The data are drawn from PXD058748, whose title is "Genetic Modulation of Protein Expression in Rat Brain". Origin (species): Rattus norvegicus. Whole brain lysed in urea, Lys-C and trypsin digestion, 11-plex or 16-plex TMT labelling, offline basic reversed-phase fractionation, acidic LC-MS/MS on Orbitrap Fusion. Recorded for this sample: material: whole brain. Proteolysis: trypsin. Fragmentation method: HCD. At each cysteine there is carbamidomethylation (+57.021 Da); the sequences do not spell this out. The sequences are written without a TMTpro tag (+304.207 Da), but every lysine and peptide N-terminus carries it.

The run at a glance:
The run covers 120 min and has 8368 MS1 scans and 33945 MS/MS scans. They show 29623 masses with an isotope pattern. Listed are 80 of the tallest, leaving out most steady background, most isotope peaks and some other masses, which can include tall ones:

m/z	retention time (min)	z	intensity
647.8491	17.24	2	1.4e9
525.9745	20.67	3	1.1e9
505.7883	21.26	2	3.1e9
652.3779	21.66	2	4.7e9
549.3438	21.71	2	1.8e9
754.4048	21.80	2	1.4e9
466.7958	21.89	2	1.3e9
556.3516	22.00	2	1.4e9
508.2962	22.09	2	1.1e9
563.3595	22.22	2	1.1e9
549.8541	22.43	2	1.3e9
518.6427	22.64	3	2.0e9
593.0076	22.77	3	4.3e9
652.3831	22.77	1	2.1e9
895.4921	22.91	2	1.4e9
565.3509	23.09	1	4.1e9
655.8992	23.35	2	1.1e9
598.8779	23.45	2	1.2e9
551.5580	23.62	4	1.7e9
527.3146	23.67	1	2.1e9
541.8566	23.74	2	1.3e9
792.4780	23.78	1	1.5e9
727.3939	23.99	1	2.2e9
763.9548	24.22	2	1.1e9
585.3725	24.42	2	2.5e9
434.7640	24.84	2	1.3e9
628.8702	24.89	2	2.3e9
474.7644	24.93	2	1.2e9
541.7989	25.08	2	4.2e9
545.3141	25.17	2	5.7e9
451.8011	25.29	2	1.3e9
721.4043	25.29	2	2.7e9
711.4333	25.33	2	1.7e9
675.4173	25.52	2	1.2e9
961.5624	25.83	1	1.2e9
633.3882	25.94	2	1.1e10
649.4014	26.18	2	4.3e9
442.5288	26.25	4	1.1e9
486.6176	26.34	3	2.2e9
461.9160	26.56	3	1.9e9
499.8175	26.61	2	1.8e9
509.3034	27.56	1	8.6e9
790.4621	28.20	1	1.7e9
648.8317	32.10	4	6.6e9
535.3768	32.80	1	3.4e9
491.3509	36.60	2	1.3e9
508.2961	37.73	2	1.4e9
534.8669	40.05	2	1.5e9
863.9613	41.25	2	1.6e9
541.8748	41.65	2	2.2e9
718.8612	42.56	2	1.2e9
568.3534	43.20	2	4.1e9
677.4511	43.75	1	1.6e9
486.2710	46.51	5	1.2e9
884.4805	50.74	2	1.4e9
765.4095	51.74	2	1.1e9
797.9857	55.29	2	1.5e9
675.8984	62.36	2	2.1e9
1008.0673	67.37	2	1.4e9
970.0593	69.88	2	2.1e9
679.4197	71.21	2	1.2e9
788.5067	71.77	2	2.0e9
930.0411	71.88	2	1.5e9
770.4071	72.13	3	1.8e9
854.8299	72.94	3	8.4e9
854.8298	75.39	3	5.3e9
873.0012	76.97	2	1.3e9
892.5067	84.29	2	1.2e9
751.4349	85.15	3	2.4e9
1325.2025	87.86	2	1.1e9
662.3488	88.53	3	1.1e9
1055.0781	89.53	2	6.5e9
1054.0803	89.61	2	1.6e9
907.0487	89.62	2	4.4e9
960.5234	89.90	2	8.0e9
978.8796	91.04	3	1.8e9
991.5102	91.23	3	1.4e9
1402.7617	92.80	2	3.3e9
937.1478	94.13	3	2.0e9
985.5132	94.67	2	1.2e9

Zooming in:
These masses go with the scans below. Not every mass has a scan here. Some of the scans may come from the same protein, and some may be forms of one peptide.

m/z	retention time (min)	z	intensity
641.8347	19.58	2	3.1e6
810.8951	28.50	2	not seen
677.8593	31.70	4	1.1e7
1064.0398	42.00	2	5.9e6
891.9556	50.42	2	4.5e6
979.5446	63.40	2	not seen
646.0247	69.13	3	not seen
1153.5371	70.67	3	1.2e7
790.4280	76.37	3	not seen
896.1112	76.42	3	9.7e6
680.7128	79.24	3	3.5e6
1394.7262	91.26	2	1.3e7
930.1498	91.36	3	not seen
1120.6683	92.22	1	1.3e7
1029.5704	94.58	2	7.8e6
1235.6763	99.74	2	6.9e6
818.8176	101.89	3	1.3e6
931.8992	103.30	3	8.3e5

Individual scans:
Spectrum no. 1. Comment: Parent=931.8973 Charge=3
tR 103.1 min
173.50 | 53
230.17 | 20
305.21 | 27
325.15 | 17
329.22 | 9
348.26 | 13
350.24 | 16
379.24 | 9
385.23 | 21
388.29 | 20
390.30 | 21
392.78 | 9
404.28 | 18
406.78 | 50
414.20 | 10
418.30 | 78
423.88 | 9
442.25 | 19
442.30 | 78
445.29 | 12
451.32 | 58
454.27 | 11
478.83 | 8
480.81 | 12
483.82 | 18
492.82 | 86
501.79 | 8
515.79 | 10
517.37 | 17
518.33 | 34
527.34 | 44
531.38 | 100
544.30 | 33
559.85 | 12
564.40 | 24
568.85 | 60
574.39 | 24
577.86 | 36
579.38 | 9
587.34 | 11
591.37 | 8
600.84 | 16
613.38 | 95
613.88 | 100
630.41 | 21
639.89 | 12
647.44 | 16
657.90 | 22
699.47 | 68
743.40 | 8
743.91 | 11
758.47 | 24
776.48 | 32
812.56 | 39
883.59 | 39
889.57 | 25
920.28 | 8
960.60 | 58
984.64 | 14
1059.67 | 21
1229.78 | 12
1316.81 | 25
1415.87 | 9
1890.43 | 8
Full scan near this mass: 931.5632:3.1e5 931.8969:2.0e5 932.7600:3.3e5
Fragment ions:
y1 +K: 451.32
y2 +I: 564.40
b1 +I: 418.30
b2 +I: 531.38
b4 +PA: 699.47
b5 +I: 812.56
b6 +A: 883.59
b7 +T: 984.64
y3-CH4SO: 647.44
y4-CH4SO: 776.48
y5-CH4SO: 889.57
y6-CH4SO: 960.60
y7-CH4SO: 1059.67
y9-CH4SO: 1229.78
y10-CH4SO: 1316.81
y11-CH4SO: 1415.87
a1: 390.30
PAIAT internal: 454.27
intact tag: 305.21
Hits:
1) IIPAIATSTAAVSGLVALEM[Oxidation]IK, fairly high, 90%
Source protein: Ubiquitin-like modifier activating enzyme 6 (Uba6, A0ABK0LTY5)

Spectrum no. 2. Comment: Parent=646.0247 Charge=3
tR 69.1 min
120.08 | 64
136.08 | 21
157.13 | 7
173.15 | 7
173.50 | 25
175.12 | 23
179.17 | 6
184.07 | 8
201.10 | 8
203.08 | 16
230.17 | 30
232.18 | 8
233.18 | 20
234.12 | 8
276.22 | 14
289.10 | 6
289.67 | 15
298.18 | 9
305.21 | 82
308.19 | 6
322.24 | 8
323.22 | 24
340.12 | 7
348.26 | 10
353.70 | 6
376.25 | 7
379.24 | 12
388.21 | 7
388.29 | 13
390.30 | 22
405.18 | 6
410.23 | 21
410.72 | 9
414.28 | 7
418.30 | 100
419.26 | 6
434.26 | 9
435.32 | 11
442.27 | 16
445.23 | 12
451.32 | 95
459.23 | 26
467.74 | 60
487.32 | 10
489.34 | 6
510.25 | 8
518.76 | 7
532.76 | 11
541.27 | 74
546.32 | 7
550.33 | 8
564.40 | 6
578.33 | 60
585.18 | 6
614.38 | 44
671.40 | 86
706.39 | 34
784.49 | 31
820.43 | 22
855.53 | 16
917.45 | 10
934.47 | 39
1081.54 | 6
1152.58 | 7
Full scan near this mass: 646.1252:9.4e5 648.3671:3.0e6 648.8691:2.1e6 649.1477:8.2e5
Fragment ions:
y1 +K: 451.32
y2 +Y: 614.38
y3 +G: 671.40
y4 +L: 784.49
y5 +A: 855.53
b1 +L: 418.30
b2 +C: 578.33
b3 +Q: 706.39
b4 +N: 820.43
b5 +N: 934.47
b6 +F: 1081.54
b7 +A: 1152.58
b5-NH3: 917.45
a1: 390.30
a2: 550.33
CQ internal: 289.10
immonium F: 120.08
immonium Y: 136.08
intact tag: 305.21
Hits:
1) LCQNNFALGYK, high, 99%
Source protein: Isoform 2 of Non-selective voltage-gated ion channel VDAC3 (Vdac3, Q9R1Z0-2) (or a close relative)

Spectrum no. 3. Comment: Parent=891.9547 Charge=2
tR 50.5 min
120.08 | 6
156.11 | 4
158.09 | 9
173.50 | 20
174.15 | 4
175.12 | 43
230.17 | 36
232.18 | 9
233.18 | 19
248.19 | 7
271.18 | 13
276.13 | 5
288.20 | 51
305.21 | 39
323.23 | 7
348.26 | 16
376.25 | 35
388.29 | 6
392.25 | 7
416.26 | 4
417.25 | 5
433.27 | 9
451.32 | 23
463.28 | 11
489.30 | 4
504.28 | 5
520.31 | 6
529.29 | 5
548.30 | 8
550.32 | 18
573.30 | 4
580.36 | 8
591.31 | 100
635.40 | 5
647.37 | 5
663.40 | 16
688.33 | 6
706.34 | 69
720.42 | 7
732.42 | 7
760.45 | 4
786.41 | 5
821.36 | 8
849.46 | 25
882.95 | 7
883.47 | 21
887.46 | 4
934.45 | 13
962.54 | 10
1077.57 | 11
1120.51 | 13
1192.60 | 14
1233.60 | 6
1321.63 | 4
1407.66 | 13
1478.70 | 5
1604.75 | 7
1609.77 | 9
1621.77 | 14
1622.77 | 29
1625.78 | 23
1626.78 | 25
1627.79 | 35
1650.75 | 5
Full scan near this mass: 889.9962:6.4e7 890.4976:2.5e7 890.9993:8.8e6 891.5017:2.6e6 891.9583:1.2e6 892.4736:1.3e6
Fragment ions:
y1 +R: 175.12
y2 +L: 288.20
y3 +E: 417.25
y4 +S: 504.28
y5 +S: 591.31
y6 +D: 706.34
y7 +D: 821.36
y8 +I: 934.45
y10 +GE: 1120.51
y11 +L: 1233.60
y13 +SS: 1407.66
b1 +A: 376.25
b2 +S: 463.28
b3 +S: 550.32
b4 +L: 663.40
b5 +G: 720.42
b6 +E: 849.46
b7 +I: 962.54
b8 +D: 1077.57
b9 +D: 1192.60
y1-NH3: 158.09
y2-NH3: 271.18
y5-H2O: 573.30
y6-H2O: 688.33
a1: 348.26
a4: 635.40
p-H2O++: 882.95
intact tag: 305.21
Hits:
1) ASSLGEIDDSSELR, high, 99%
Source protein: Serine/threonine-protein kinase N2 (Pkn2, O08874)

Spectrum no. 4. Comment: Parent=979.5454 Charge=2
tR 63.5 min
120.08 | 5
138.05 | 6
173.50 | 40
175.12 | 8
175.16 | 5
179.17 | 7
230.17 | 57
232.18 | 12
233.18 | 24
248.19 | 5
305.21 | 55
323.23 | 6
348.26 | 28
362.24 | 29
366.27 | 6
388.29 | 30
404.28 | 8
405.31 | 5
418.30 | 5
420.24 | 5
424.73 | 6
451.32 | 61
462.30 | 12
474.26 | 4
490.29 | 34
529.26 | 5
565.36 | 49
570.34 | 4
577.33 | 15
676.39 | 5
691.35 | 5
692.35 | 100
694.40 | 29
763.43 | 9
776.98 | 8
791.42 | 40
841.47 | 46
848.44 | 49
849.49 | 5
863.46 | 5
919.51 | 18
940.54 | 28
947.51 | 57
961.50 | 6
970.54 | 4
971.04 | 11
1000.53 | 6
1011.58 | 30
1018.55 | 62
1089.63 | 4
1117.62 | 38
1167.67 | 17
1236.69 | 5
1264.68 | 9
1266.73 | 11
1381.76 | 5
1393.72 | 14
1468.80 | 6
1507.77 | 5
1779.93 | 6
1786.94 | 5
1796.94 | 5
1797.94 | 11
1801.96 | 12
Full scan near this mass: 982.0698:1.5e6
Fragment ions:
y1 +K: 451.32
y2 +N: 565.36
y3 +E: 694.40
y4 +F: 841.47
y5 +V: 940.54
y6 +A: 1011.58
y8 +GV: 1167.67
y9 +V: 1266.73
y10 +D: 1381.76
y11 +S: 1468.80
b1 +G: 362.24
b2 +Q: 490.29
b3 +S: 577.33
b4 +D: 692.35
b5 +V: 791.42
b6 +G: 848.44
b7 +V: 947.51
b8 +A: 1018.55
b9 +V: 1117.62
b10 +F: 1264.68
b11 +E: 1393.72
b12 +N: 1507.77
y3-H2O: 676.39
b8-H2O: 1000.53
a2: 462.30
a5: 763.43
a7: 919.51
a9: 1089.63
a10: 1236.69
p-H2O++: 970.54
p-NH3++: 971.04
immonium F: 120.08
intact tag: 305.21
Hits:
1) GQSDVGVAVFENK, high, 99%
Source protein: Kelch-like family member 13 (Klhl13, F1LM44)

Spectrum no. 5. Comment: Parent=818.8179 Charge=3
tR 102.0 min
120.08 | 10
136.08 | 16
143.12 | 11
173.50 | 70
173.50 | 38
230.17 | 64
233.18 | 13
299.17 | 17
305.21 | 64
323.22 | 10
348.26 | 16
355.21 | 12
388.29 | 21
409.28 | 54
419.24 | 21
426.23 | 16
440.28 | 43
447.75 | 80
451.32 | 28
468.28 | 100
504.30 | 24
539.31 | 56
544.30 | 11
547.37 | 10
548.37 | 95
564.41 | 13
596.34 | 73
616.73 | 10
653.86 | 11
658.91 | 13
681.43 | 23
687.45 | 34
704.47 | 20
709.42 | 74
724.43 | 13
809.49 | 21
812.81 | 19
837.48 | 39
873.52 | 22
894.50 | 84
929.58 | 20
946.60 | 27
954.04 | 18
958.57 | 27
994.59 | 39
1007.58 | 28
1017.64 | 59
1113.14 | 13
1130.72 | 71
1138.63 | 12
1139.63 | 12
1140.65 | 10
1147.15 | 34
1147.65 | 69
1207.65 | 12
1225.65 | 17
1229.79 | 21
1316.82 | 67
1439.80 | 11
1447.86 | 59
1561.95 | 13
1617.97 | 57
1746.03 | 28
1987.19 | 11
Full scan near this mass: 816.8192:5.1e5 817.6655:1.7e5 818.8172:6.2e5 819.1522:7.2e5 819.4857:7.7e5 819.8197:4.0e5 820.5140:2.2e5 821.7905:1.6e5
Fragment ions:
y1 +K: 451.32
y2 +P: 548.37
y3 +R: 704.47
y4++ +I: 409.28
y5 +E: 946.60
y6 +A: 1017.64
y7 +L: 1130.72
y8 +V: 1229.79
y9 +S: 1316.82
y9++: 658.91
y10 +M: 1447.86
y10++: 724.43
y12 +GL: 1617.97
y12++: 809.49
y13 +Q: 1746.03
y13++: 873.52
y15++ +GL: 958.57
y16 +A: 1987.19
b1 +Y: 468.28
b2 +A: 539.31
b3 +G: 596.34
b4 +L: 709.42
b5 +Q: 837.48
b6 +G: 894.50
b7 +L: 1007.58
b8 +M: 1138.63
b9 +S: 1225.65
b15++: 954.04
y3-NH3: 687.45
y5-NH3: 929.58
b9-H2O: 1207.65
a1: 440.28
a4: 681.43
p-H2O+++: 812.81
GLQ internal: 299.17
immonium Y: 136.08
intact tag: 305.21
b8 13C: 1139.63
Hits:
1) YAGLQGLMSVLAEIRPK, high, 99%
Source protein: Glycogen debranching enzyme (Agl, A6HVA9)

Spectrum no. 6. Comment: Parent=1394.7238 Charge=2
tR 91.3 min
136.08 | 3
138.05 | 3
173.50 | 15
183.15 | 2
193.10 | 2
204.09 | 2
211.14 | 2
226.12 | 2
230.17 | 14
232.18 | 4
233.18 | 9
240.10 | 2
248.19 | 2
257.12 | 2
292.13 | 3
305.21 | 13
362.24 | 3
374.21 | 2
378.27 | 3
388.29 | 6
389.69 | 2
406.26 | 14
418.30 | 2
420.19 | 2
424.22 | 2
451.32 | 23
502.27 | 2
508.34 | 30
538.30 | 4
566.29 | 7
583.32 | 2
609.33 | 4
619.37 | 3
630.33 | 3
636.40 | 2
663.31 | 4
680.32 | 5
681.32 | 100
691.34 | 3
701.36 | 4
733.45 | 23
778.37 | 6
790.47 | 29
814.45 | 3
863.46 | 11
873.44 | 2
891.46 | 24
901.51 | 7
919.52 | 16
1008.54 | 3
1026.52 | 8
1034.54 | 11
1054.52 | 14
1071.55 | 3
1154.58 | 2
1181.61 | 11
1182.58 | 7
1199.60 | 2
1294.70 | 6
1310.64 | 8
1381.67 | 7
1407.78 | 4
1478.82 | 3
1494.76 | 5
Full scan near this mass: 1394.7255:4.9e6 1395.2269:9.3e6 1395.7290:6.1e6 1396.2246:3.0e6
Fragment ions:
y1 +K: 451.32
y2 +G: 508.34
y3 +Q: 636.40
y4 +P: 733.45
y5 +G: 790.47
y6 +E: 919.52
y7 +D: 1034.54
y8 +F: 1181.61
y9 +L: 1294.70
y10 +L: 1407.78
y11 +A: 1478.82
b1 +T: 406.26
b2 +C: 566.29
b3 +D: 681.32
b4 +P: 778.37
b5 +L: 891.46
b6 +Y: 1054.52
b7 +Q: 1182.58
b8 +Q: 1310.64
b9 +A: 1381.67
b10 +L: 1494.76
y3-NH3: 619.37
y6-H2O: 901.51
b3-H2O: 663.31
b5-H2O: 873.44
a1: 378.27
a2: 538.30
a5: 863.46
a6: 1026.52
a7: 1154.58
PL-CO internal: 183.15
PL internal: 211.14
PQ internal: 226.12
QQ internal: 257.12
YQ internal: 292.13
PLY internal: 374.21
YQQ internal: 420.19
PLYQ internal: 502.27
PLYQQ internal: 630.33
PLYQQA internal: 701.36
immonium Y: 136.08
intact tag: 305.21
Hits:
1) TCDPLYQQALLFDEGPQGK, high, 99%
Source protein: Regulating synaptic membrane exocytosis protein 3 (Rims3, Q9JIR3)

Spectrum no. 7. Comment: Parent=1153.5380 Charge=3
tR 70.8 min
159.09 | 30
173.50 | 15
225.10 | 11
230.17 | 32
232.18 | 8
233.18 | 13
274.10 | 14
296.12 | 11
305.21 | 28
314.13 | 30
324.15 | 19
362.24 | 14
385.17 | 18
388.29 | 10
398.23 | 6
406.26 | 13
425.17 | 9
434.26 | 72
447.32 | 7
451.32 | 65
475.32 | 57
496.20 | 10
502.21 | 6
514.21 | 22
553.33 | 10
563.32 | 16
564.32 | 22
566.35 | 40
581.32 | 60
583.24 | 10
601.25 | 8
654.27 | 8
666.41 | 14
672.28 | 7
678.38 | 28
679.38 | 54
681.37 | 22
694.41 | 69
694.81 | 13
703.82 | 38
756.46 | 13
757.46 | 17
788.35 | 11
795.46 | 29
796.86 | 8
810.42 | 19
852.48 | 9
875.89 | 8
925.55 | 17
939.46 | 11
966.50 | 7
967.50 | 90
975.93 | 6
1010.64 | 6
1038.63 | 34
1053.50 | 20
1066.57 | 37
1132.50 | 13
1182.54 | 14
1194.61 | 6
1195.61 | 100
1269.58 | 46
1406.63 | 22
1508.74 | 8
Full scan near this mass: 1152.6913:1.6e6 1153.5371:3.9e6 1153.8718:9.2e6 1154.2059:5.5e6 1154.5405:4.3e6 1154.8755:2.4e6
Fragment ions:
y1 +K: 451.32
y2 +D: 566.35
y3 +D: 681.37
y4 +E: 810.42
y5 +E: 939.46
y6 +N: 1053.50
y7 +E: 1182.54
y8 +S: 1269.58
y9 +H: 1406.63
y9++: 703.82
y10++ +W: 796.86
y12++ +SA: 875.89
y14++ +AE: 975.93
y17++ +PTD: 1132.50
b1 +E: 434.26
b2 +F: 581.32
b3 +I: 694.41
b4 +T: 795.46
b5 +G: 852.48
b6 +D: 967.50
b7 +V: 1066.57
b8 +E: 1195.61
b11 +PTD: 1508.74
y9-H2O++: 694.81
y10-NH3++: 788.35
b2-H2O: 563.32
a1: 406.26
a2: 553.33
a3: 666.41
HS internal: 225.10
TGD internal: 274.10
PTD-H2O internal: 296.12
PTD internal: 314.13
WH internal: 324.15
PTDA internal: 385.17
PTDAE internal: 514.21
PTDAES internal: 601.25
immonium W: 159.09
intact tag: 305.21
Hits:
1) EFITGDVEPTDAESAWHSENEEDDK, high, 99%
Source protein: Nucleosome assembly protein 1-like 4 (Nap1l4, Q5U2Z3)

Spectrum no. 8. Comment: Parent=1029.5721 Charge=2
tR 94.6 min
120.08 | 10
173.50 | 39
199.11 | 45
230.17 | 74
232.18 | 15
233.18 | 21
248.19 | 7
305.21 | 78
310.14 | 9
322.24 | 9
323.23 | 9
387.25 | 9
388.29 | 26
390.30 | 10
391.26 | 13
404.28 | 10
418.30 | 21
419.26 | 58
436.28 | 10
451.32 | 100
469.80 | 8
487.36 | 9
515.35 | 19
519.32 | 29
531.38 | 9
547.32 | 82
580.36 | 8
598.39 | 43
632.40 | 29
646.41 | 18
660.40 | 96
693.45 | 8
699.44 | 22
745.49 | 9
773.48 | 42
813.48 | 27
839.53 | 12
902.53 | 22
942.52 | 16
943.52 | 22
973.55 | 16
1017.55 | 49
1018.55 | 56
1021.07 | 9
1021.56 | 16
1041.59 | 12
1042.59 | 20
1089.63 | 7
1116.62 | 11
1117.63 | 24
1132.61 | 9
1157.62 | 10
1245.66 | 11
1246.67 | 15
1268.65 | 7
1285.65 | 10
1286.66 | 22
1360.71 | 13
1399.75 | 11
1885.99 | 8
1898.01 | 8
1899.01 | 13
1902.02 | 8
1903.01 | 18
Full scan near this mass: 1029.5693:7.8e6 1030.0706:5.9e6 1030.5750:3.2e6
Fragment ions:
y1 +K: 451.32
y2 +F: 598.39
y3 +T: 699.44
y4 +N: 813.48
y5 +E: 942.52
y6 +V: 1041.59
y8 +ED: 1285.65
b1 +N: 419.26
b2 +Q: 547.32
b3 +L: 660.40
b4 +I: 773.48
b5 +E: 902.53
b6 +D: 1017.55
b7 +V: 1116.62
b8 +E: 1245.66
a1: 391.26
a2: 519.32
a3: 632.40
a4: 745.49
immonium F: 120.08
intact tag: 305.21
b6 13C: 1018.55
b8 13C: 1246.67
Hits:
1) NQLIEDVENTFK, high, 99%
Source protein: Angiotensin-converting enzyme 2 (Ace2, Q5EGZ1)

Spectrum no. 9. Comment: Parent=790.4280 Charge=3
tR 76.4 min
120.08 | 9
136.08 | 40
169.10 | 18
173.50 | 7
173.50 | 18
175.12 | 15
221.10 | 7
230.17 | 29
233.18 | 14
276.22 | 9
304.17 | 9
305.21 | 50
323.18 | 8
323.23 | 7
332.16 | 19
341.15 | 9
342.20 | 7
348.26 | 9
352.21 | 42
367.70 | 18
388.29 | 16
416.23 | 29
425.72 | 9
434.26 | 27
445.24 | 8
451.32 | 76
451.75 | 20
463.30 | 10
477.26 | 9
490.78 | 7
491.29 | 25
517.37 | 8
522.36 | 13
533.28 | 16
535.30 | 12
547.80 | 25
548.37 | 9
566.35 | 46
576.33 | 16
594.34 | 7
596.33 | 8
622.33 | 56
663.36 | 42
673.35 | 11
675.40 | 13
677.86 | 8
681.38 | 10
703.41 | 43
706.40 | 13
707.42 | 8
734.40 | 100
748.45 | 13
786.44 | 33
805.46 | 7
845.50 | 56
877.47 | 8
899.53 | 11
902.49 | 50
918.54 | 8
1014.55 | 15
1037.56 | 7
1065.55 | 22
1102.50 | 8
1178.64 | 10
Fragment ions:
y1 +K: 451.32
y2 +D: 566.35
y3 +H: 703.41
y3++: 352.21
y4++ +M[Oxidation]: 425.72
y7++ +IDL: 596.33
b1 +E: 434.26
b2 +T: 535.30
b3 +Q: 663.36
b4 +A: 734.40
b6 +PA: 902.49
b7 +Y: 1065.55
b8 +L: 1178.64
y4-CH4SO: 786.44
y5-CH4SO: 899.53
y6-CH4SO: 1014.55
a4: 706.40
a7: 1037.56
AP internal: 169.10
PAY internal: 332.16
LID internal: 342.20
PAYL internal: 445.24
PAYLID internal: 673.35
immonium Y: 136.08
intact tag: 305.21
Hits:
1) ETQAPAYLIDLM[Oxidation]HDK, high, 99%
Source protein: Kinesin-associated protein 3 (Kifap3, A0A0G2K0P1)

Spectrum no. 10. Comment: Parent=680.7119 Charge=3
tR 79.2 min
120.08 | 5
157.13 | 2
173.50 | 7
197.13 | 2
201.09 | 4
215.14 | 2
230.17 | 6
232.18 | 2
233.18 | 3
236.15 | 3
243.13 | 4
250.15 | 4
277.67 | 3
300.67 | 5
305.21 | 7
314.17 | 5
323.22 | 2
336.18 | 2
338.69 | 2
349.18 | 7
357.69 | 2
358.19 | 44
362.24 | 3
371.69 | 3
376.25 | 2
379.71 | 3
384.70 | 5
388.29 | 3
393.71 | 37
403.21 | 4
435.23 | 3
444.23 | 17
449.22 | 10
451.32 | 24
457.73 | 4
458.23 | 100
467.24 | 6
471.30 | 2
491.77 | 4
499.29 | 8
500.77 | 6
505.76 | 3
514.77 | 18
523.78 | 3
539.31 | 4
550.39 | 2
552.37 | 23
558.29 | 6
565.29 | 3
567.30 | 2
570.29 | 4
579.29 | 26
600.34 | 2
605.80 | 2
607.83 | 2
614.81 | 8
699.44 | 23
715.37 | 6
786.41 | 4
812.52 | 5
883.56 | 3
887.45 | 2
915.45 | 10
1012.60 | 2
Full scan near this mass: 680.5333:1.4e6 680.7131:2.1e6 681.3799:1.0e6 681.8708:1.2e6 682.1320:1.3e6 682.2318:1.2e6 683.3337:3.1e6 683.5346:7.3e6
Fragment ions:
y1 +K: 451.32
y2 +T: 552.37
y3 +F: 699.44
y4 +I: 812.52
y5 +A: 883.56
y6 +E: 1012.60
b1 +G: 362.24
b2 +H: 499.29
b2++: 250.15
b3 +T: 600.34
b3++: 300.67
b4 +D: 715.37
b4++: 358.19
b5 +A: 786.41
b5++: 393.71
b6 +E: 915.45
b6++: 458.23
b7++ +I: 514.77
b8++ +E: 579.29
b9++ +A: 614.81
b4-H2O++: 349.18
b5-H2O++: 384.70
b6-H2O++: 449.22
b7-H2O++: 505.76
b8-H2O++: 570.29
b9-H2O++: 605.80
a2: 471.30
a6: 887.45
AE internal: 201.09
EI-CO internal: 215.14
EI internal: 243.13
AEI internal: 314.17
immonium F: 120.08
intact tag: 305.21
Hits:
1) GHTDAEIEAIFTK, high, 99%
Source protein: Polycystin-2 (Pkd2, A6K5R6)

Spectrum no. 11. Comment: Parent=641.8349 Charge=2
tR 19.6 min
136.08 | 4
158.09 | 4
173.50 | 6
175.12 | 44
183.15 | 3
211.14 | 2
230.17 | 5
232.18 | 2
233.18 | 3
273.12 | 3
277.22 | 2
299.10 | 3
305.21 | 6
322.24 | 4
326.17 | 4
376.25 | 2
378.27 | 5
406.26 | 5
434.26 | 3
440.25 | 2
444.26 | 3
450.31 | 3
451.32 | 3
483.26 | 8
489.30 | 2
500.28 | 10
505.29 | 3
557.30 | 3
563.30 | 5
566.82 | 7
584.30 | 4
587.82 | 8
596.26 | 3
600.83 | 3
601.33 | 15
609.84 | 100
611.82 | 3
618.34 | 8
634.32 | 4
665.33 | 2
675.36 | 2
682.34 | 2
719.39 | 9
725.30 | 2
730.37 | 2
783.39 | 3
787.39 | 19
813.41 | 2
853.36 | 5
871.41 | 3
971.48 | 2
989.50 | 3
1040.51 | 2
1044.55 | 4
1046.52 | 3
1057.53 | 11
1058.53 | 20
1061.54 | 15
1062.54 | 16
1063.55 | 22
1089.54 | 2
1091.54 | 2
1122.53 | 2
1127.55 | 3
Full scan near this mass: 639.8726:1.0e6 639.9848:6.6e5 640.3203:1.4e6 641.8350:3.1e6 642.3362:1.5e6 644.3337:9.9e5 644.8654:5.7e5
Fragment ions:
y1 +R: 175.12
y4 +PLD: 500.28
y5 +T: 601.33
y6 +E: 730.37
b1 +T: 406.26
b3 +M[Oxidation]E: 682.34
b4 +T: 783.39
y1-NH3: 158.09
y2-NH3: 273.12
y4-NH3: 483.26
y5-NH3: 584.30
y7-CH4SO: 813.41
b2-CH4SO: 489.30
b3-CH4SO: 618.34
b4-CH4SO: 719.39
b7-CH4SO: 1044.55
a1: 378.27
p-CH4SO++: 609.84
PLD internal: 326.17
intact tag: 305.21
Hits:
1) TM[Oxidation]ETPLDR, high, 99%
Source protein: Protocadherin 9 (Pcdh9, A0A8I5ZK96)

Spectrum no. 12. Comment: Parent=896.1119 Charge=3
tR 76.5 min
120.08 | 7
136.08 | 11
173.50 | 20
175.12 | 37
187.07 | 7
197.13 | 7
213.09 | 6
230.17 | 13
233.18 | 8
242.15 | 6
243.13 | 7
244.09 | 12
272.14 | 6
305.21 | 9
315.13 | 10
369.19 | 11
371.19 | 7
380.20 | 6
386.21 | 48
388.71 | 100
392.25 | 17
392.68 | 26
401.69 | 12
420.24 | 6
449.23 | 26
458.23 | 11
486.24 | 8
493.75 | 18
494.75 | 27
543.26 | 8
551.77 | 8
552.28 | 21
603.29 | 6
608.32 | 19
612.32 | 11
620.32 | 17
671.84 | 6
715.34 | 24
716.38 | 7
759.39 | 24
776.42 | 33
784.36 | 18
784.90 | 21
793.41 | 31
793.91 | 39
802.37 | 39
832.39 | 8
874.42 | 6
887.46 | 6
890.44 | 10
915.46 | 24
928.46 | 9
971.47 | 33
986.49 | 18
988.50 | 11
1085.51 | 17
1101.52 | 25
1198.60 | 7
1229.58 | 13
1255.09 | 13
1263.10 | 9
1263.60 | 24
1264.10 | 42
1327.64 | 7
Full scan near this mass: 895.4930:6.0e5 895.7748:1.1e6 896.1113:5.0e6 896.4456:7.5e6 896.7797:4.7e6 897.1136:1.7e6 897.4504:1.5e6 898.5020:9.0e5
Fragment ions:
y1 +R: 175.12
y3 +PN: 386.21
y6 +FSR: 776.42
y6++: 388.71
y8 +PD: 988.50
y8++: 494.75
y9++ +N: 551.77
y10++ +L: 608.32
y13++ +QLE: 793.41
b1 +S: 392.25
b2 +C: 552.28
b3 +Y: 715.34
b4 +S: 802.37
b5 +L: 915.46
b6 +A: 986.49
b7 +D: 1101.52
b8 +Q: 1229.58
y2-NH3: 272.14
y3-NH3: 369.19
y5-NH3: 612.32
y6-NH3: 759.39
y6-NH3++: 380.20
y7-NH3: 874.42
y8-NH3: 971.47
y8-NH3++: 486.24
y9-NH3: 1085.51
y9-NH3++: 543.26
y10-NH3: 1198.60
y11-NH3: 1327.64
y13-NH3++: 784.90
b4-H2O: 784.36
a5: 887.46
p-NH3+++: 890.44
AD internal: 187.07
PD internal: 213.09
QL internal: 242.15
LE internal: 243.13
DQ internal: 244.09
ADQ internal: 315.13
QLE internal: 371.19
PDFSR internal: 603.29
immonium F: 120.08
immonium Y: 136.08
intact tag: 305.21
y13++ 13C: 793.91
Hits:
1) SCYSLADQLELNPDFSRPNR, high, 99%
Source protein: Glycogen debranching enzyme (Agl, A6HVA9)

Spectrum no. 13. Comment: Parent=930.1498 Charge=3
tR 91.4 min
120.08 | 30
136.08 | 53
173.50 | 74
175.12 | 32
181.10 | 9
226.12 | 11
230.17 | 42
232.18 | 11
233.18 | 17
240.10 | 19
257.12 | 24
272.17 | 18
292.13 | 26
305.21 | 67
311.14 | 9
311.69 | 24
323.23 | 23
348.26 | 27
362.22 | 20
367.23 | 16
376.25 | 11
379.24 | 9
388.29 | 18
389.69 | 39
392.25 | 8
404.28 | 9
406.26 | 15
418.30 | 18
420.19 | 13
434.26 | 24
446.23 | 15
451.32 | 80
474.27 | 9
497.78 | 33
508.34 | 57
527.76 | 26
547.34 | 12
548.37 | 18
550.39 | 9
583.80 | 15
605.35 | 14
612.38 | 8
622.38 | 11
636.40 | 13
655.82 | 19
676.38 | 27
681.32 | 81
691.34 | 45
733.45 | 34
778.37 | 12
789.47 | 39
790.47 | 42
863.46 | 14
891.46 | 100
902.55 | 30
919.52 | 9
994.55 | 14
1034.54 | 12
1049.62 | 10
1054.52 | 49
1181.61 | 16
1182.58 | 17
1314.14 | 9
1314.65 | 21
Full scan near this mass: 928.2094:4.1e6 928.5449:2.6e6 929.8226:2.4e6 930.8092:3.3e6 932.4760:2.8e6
Same neutral mass as scan 6, in a different charge state and at about the same time. The peaks in common include scan 6's y1, y2, y3, y4, y5, y6, y7 and y8.
Fragment ions:
y1 +K: 451.32
y2 +G: 508.34
y3 +Q: 636.40
y4 +P: 733.45
y4++: 367.23
y5 +G: 790.47
y6 +E: 919.52
y7 +D: 1034.54
y8 +F: 1181.61
b1 +T: 406.26
b3 +CD: 681.32
b4 +P: 778.37
b5 +L: 891.46
b6 +Y: 1054.52
b7 +Q: 1182.58
a5: 863.46
YQQ internal: 420.19
immonium F: 120.08
immonium Y: 136.08
intact tag: 305.21
Hits:
1) TCDPLYQQALLFDEGPQGK, high, 99%
Source protein: Regulating synaptic membrane exocytosis protein 3 (Rims3, Q9JIR3)
Probably co-isolated: ELELLFGCQVEGDAAETPPRPR/3 at m/z 930.15, with y1 175.12, y2 272.17, b2 547.34, y5 622.38, b3 676.38, b4 789.47, b5 902.55, y9 994.55, b6 1049.62

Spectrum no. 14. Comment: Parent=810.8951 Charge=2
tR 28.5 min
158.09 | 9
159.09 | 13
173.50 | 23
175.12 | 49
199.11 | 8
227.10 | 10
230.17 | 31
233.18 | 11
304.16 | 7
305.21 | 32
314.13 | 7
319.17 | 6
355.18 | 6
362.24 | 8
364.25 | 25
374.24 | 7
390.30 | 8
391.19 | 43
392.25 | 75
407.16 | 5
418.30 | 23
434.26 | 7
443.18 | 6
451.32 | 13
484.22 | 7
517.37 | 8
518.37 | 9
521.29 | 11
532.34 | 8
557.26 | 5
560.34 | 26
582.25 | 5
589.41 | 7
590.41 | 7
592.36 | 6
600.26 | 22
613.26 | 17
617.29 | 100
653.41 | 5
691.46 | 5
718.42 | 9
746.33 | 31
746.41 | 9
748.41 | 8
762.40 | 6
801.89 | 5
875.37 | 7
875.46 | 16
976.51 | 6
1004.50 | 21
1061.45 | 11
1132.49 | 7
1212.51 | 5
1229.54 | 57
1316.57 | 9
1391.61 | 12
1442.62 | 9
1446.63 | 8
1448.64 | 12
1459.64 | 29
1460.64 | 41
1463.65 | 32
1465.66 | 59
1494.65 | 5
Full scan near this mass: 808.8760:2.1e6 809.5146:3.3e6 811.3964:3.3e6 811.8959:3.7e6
Fragment ions:
y1 +R: 175.12
y2 +E: 304.16
y3 +S: 391.19
y5 +PE: 617.29
y6 +E: 746.33
y7 +E: 875.37
y8 +W: 1061.45
y9 +A: 1132.49
y10 +P: 1229.54
b1 +S: 392.25
b3 +PA: 560.34
b4 +W: 746.41
b5 +E: 875.46
b6 +E: 1004.50
y1-NH3: 158.09
y5-NH3: 600.26
y10-NH3: 1212.51
a1: 364.25
a3: 532.34
a4: 718.42
a6: 976.51
p-H2O++: 801.89
EP-CO internal: 199.11
EP internal: 227.10
PES internal: 314.13
PAW internal: 355.18
EPES internal: 443.18
PAWE internal: 484.22
PAWEE internal: 613.26
immonium W: 159.09
intact tag: 305.21
Hits:
1) SPAWEEPESER, high, 99%
Source protein: Diacylglycerol kinase (Dgkh, A0A8I5ZJG9)

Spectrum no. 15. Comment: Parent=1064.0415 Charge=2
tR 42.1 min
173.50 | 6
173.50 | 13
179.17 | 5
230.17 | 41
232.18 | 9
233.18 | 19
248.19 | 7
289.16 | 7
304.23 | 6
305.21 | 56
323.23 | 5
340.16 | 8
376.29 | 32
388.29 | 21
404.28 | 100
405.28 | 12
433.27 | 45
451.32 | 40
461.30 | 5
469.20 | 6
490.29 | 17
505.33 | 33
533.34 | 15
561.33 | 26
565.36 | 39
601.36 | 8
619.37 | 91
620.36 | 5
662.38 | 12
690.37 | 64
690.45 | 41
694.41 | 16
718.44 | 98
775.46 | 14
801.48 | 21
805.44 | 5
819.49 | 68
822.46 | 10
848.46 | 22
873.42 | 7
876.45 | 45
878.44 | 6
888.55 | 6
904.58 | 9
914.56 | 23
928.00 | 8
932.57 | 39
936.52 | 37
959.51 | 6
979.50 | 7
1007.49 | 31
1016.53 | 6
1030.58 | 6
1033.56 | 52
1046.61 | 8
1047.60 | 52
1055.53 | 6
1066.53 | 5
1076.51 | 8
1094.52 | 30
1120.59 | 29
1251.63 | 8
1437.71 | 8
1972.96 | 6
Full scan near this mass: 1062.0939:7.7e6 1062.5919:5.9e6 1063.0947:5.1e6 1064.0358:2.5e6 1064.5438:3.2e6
Fragment ions:
y1 +K: 451.32
y2 +N: 565.36
y3 +E: 694.41
y4 +Q: 822.46
y5 +N: 936.52
y6 +P: 1033.56
y7 +S: 1120.59
y8 +M: 1251.63
y9 +W: 1437.71
b1 +Q: 433.27
b2 +G: 490.29
b3 +A: 561.33
b4 +E: 690.37
b5 +W: 876.45
b6 +M: 1007.49
b7 +S: 1094.52
y4-NH3: 805.44
y6-NH3: 1016.53
b7-H2O: 1076.51
a1: 405.28
a3: 533.34
a4: 662.38
a5: 848.46
a6: 979.50
a7: 1066.53
p-NH3++: 1055.53
PNQ internal: 340.16
PNQE internal: 469.20
intact tag: 305.21
Hits:
1) QGAEWMSPNQENK, high, 99%
Source protein: Protocadherin 9 (Pcdh9, A0A8I5ZK96)

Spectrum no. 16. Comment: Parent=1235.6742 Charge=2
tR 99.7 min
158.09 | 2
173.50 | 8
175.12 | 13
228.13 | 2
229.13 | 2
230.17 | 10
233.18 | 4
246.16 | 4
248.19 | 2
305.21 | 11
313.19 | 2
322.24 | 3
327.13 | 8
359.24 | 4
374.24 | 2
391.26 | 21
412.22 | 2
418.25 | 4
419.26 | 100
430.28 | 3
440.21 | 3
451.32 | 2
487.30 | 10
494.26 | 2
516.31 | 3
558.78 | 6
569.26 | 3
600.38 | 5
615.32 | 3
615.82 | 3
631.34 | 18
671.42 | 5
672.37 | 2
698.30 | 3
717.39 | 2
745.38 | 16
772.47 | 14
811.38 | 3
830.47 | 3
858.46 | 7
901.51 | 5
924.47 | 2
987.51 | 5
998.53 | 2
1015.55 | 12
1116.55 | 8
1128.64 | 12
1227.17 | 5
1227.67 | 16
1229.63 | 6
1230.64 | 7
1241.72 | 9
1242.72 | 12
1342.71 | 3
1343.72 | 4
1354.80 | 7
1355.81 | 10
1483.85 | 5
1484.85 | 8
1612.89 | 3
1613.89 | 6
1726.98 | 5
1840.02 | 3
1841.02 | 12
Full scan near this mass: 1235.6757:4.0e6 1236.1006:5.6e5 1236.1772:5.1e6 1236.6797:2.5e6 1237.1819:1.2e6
Fragment ions:
y1 +R: 175.12
y2 +A: 246.16
y3 +L: 359.24
y4 +A: 430.28
y5 +G: 487.30
y6 +L: 600.38
y7 +A: 671.42
y8 +T: 772.47
y9 +E: 901.51
y10 +N: 1015.55
y11 +L: 1128.64
y12 +L: 1241.72
y13 +L: 1354.80
y14 +E: 1483.85
y15 +E: 1612.89
y17 +NL: 1840.02
b1 +N: 419.26
b2 +P: 516.31
b3 +D: 631.34
b4 +N: 745.38
b5 +L: 858.46
b6 +E: 987.51
b7 +E: 1116.55
b8 +L: 1229.63
b9 +L: 1342.71
y1-NH3: 158.09
y2-NH3: 229.13
y10-NH3: 998.53
a1: 391.26
a4: 717.39
a5: 830.47
NL internal: 228.13
ALGA internal: 313.19
PDN internal: 327.13
PDNL internal: 440.21
PDNLE internal: 569.26
PDNLEE internal: 698.30
intact tag: 305.21
b8 13C: 1230.64
y12 13C: 1242.72
b9 13C: 1343.72
y13 13C: 1355.81
y14 13C: 1484.85
Hits:
1) NPDNLEELLLNETALGALAR, high, 99%
Source protein: Kinesin-associated protein 3 (Kifap3, A0A0G2K0P1)

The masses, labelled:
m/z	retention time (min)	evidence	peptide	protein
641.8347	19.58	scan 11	TM[Oxidation]ETPLDR	Pcdh9
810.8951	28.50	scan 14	SPAWEEPESER	Dgkh
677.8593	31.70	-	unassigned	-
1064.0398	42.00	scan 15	QGAEWMSPNQENK	Pcdh9
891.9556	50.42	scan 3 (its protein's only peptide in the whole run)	ASSLGEIDDSSELR	Pkn2 (rests on one peptide)
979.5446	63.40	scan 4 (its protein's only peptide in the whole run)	GQSDVGVAVFENK	Klhl13 (rests on one peptide)
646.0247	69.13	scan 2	LCQNNFALGYK	Vdac3 (or a close relative)
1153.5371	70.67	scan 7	EFITGDVEPTDAESAWHSENEEDDK	Nap1l4
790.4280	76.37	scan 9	ETQAPAYLIDLM[Oxidation]HDK	Kifap3
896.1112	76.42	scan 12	SCYSLADQLELNPDFSRPNR	Agl
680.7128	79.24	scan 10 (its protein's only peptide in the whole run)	GHTDAEIEAIFTK	Pkd2 (rests on one peptide)
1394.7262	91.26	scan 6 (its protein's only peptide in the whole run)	TCDPLYQQALLFDEGPQGK	Rims3 (rests on one peptide)
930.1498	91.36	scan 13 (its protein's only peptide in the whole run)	TCDPLYQQALLFDEGPQGK	Rims3 (rests on one peptide)
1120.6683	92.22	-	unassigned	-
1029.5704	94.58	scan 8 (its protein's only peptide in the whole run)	NQLIEDVENTFK	Ace2 (rests on one peptide)
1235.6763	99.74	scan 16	NPDNLEELLLNETALGALAR	Kifap3
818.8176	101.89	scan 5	YAGLQGLMSVLAEIRPK	Agl
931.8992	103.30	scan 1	IIPAIATSTAAVSGLVALEM[Oxidation]IK	Uba6

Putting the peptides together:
- Scans 5 and 12: 2 peptides of Glycogen debranching enzyme (Agl, A6HVA9). These scans cover residues 171-190 and 933-949 of its 1532 residues.
- Scans 9 and 16: 2 peptides of Kinesin-associated protein 3 (Kifap3, A0A0G2K0P1). These scans cover residues 178-197 and 676-690 of its 838 residues.
- Scans 11 and 15: 2 peptides of Protocadherin 9 (Pcdh9, A0A8I5ZK96). These scans cover residues 791-798 and 852-864 of its 1237 residues.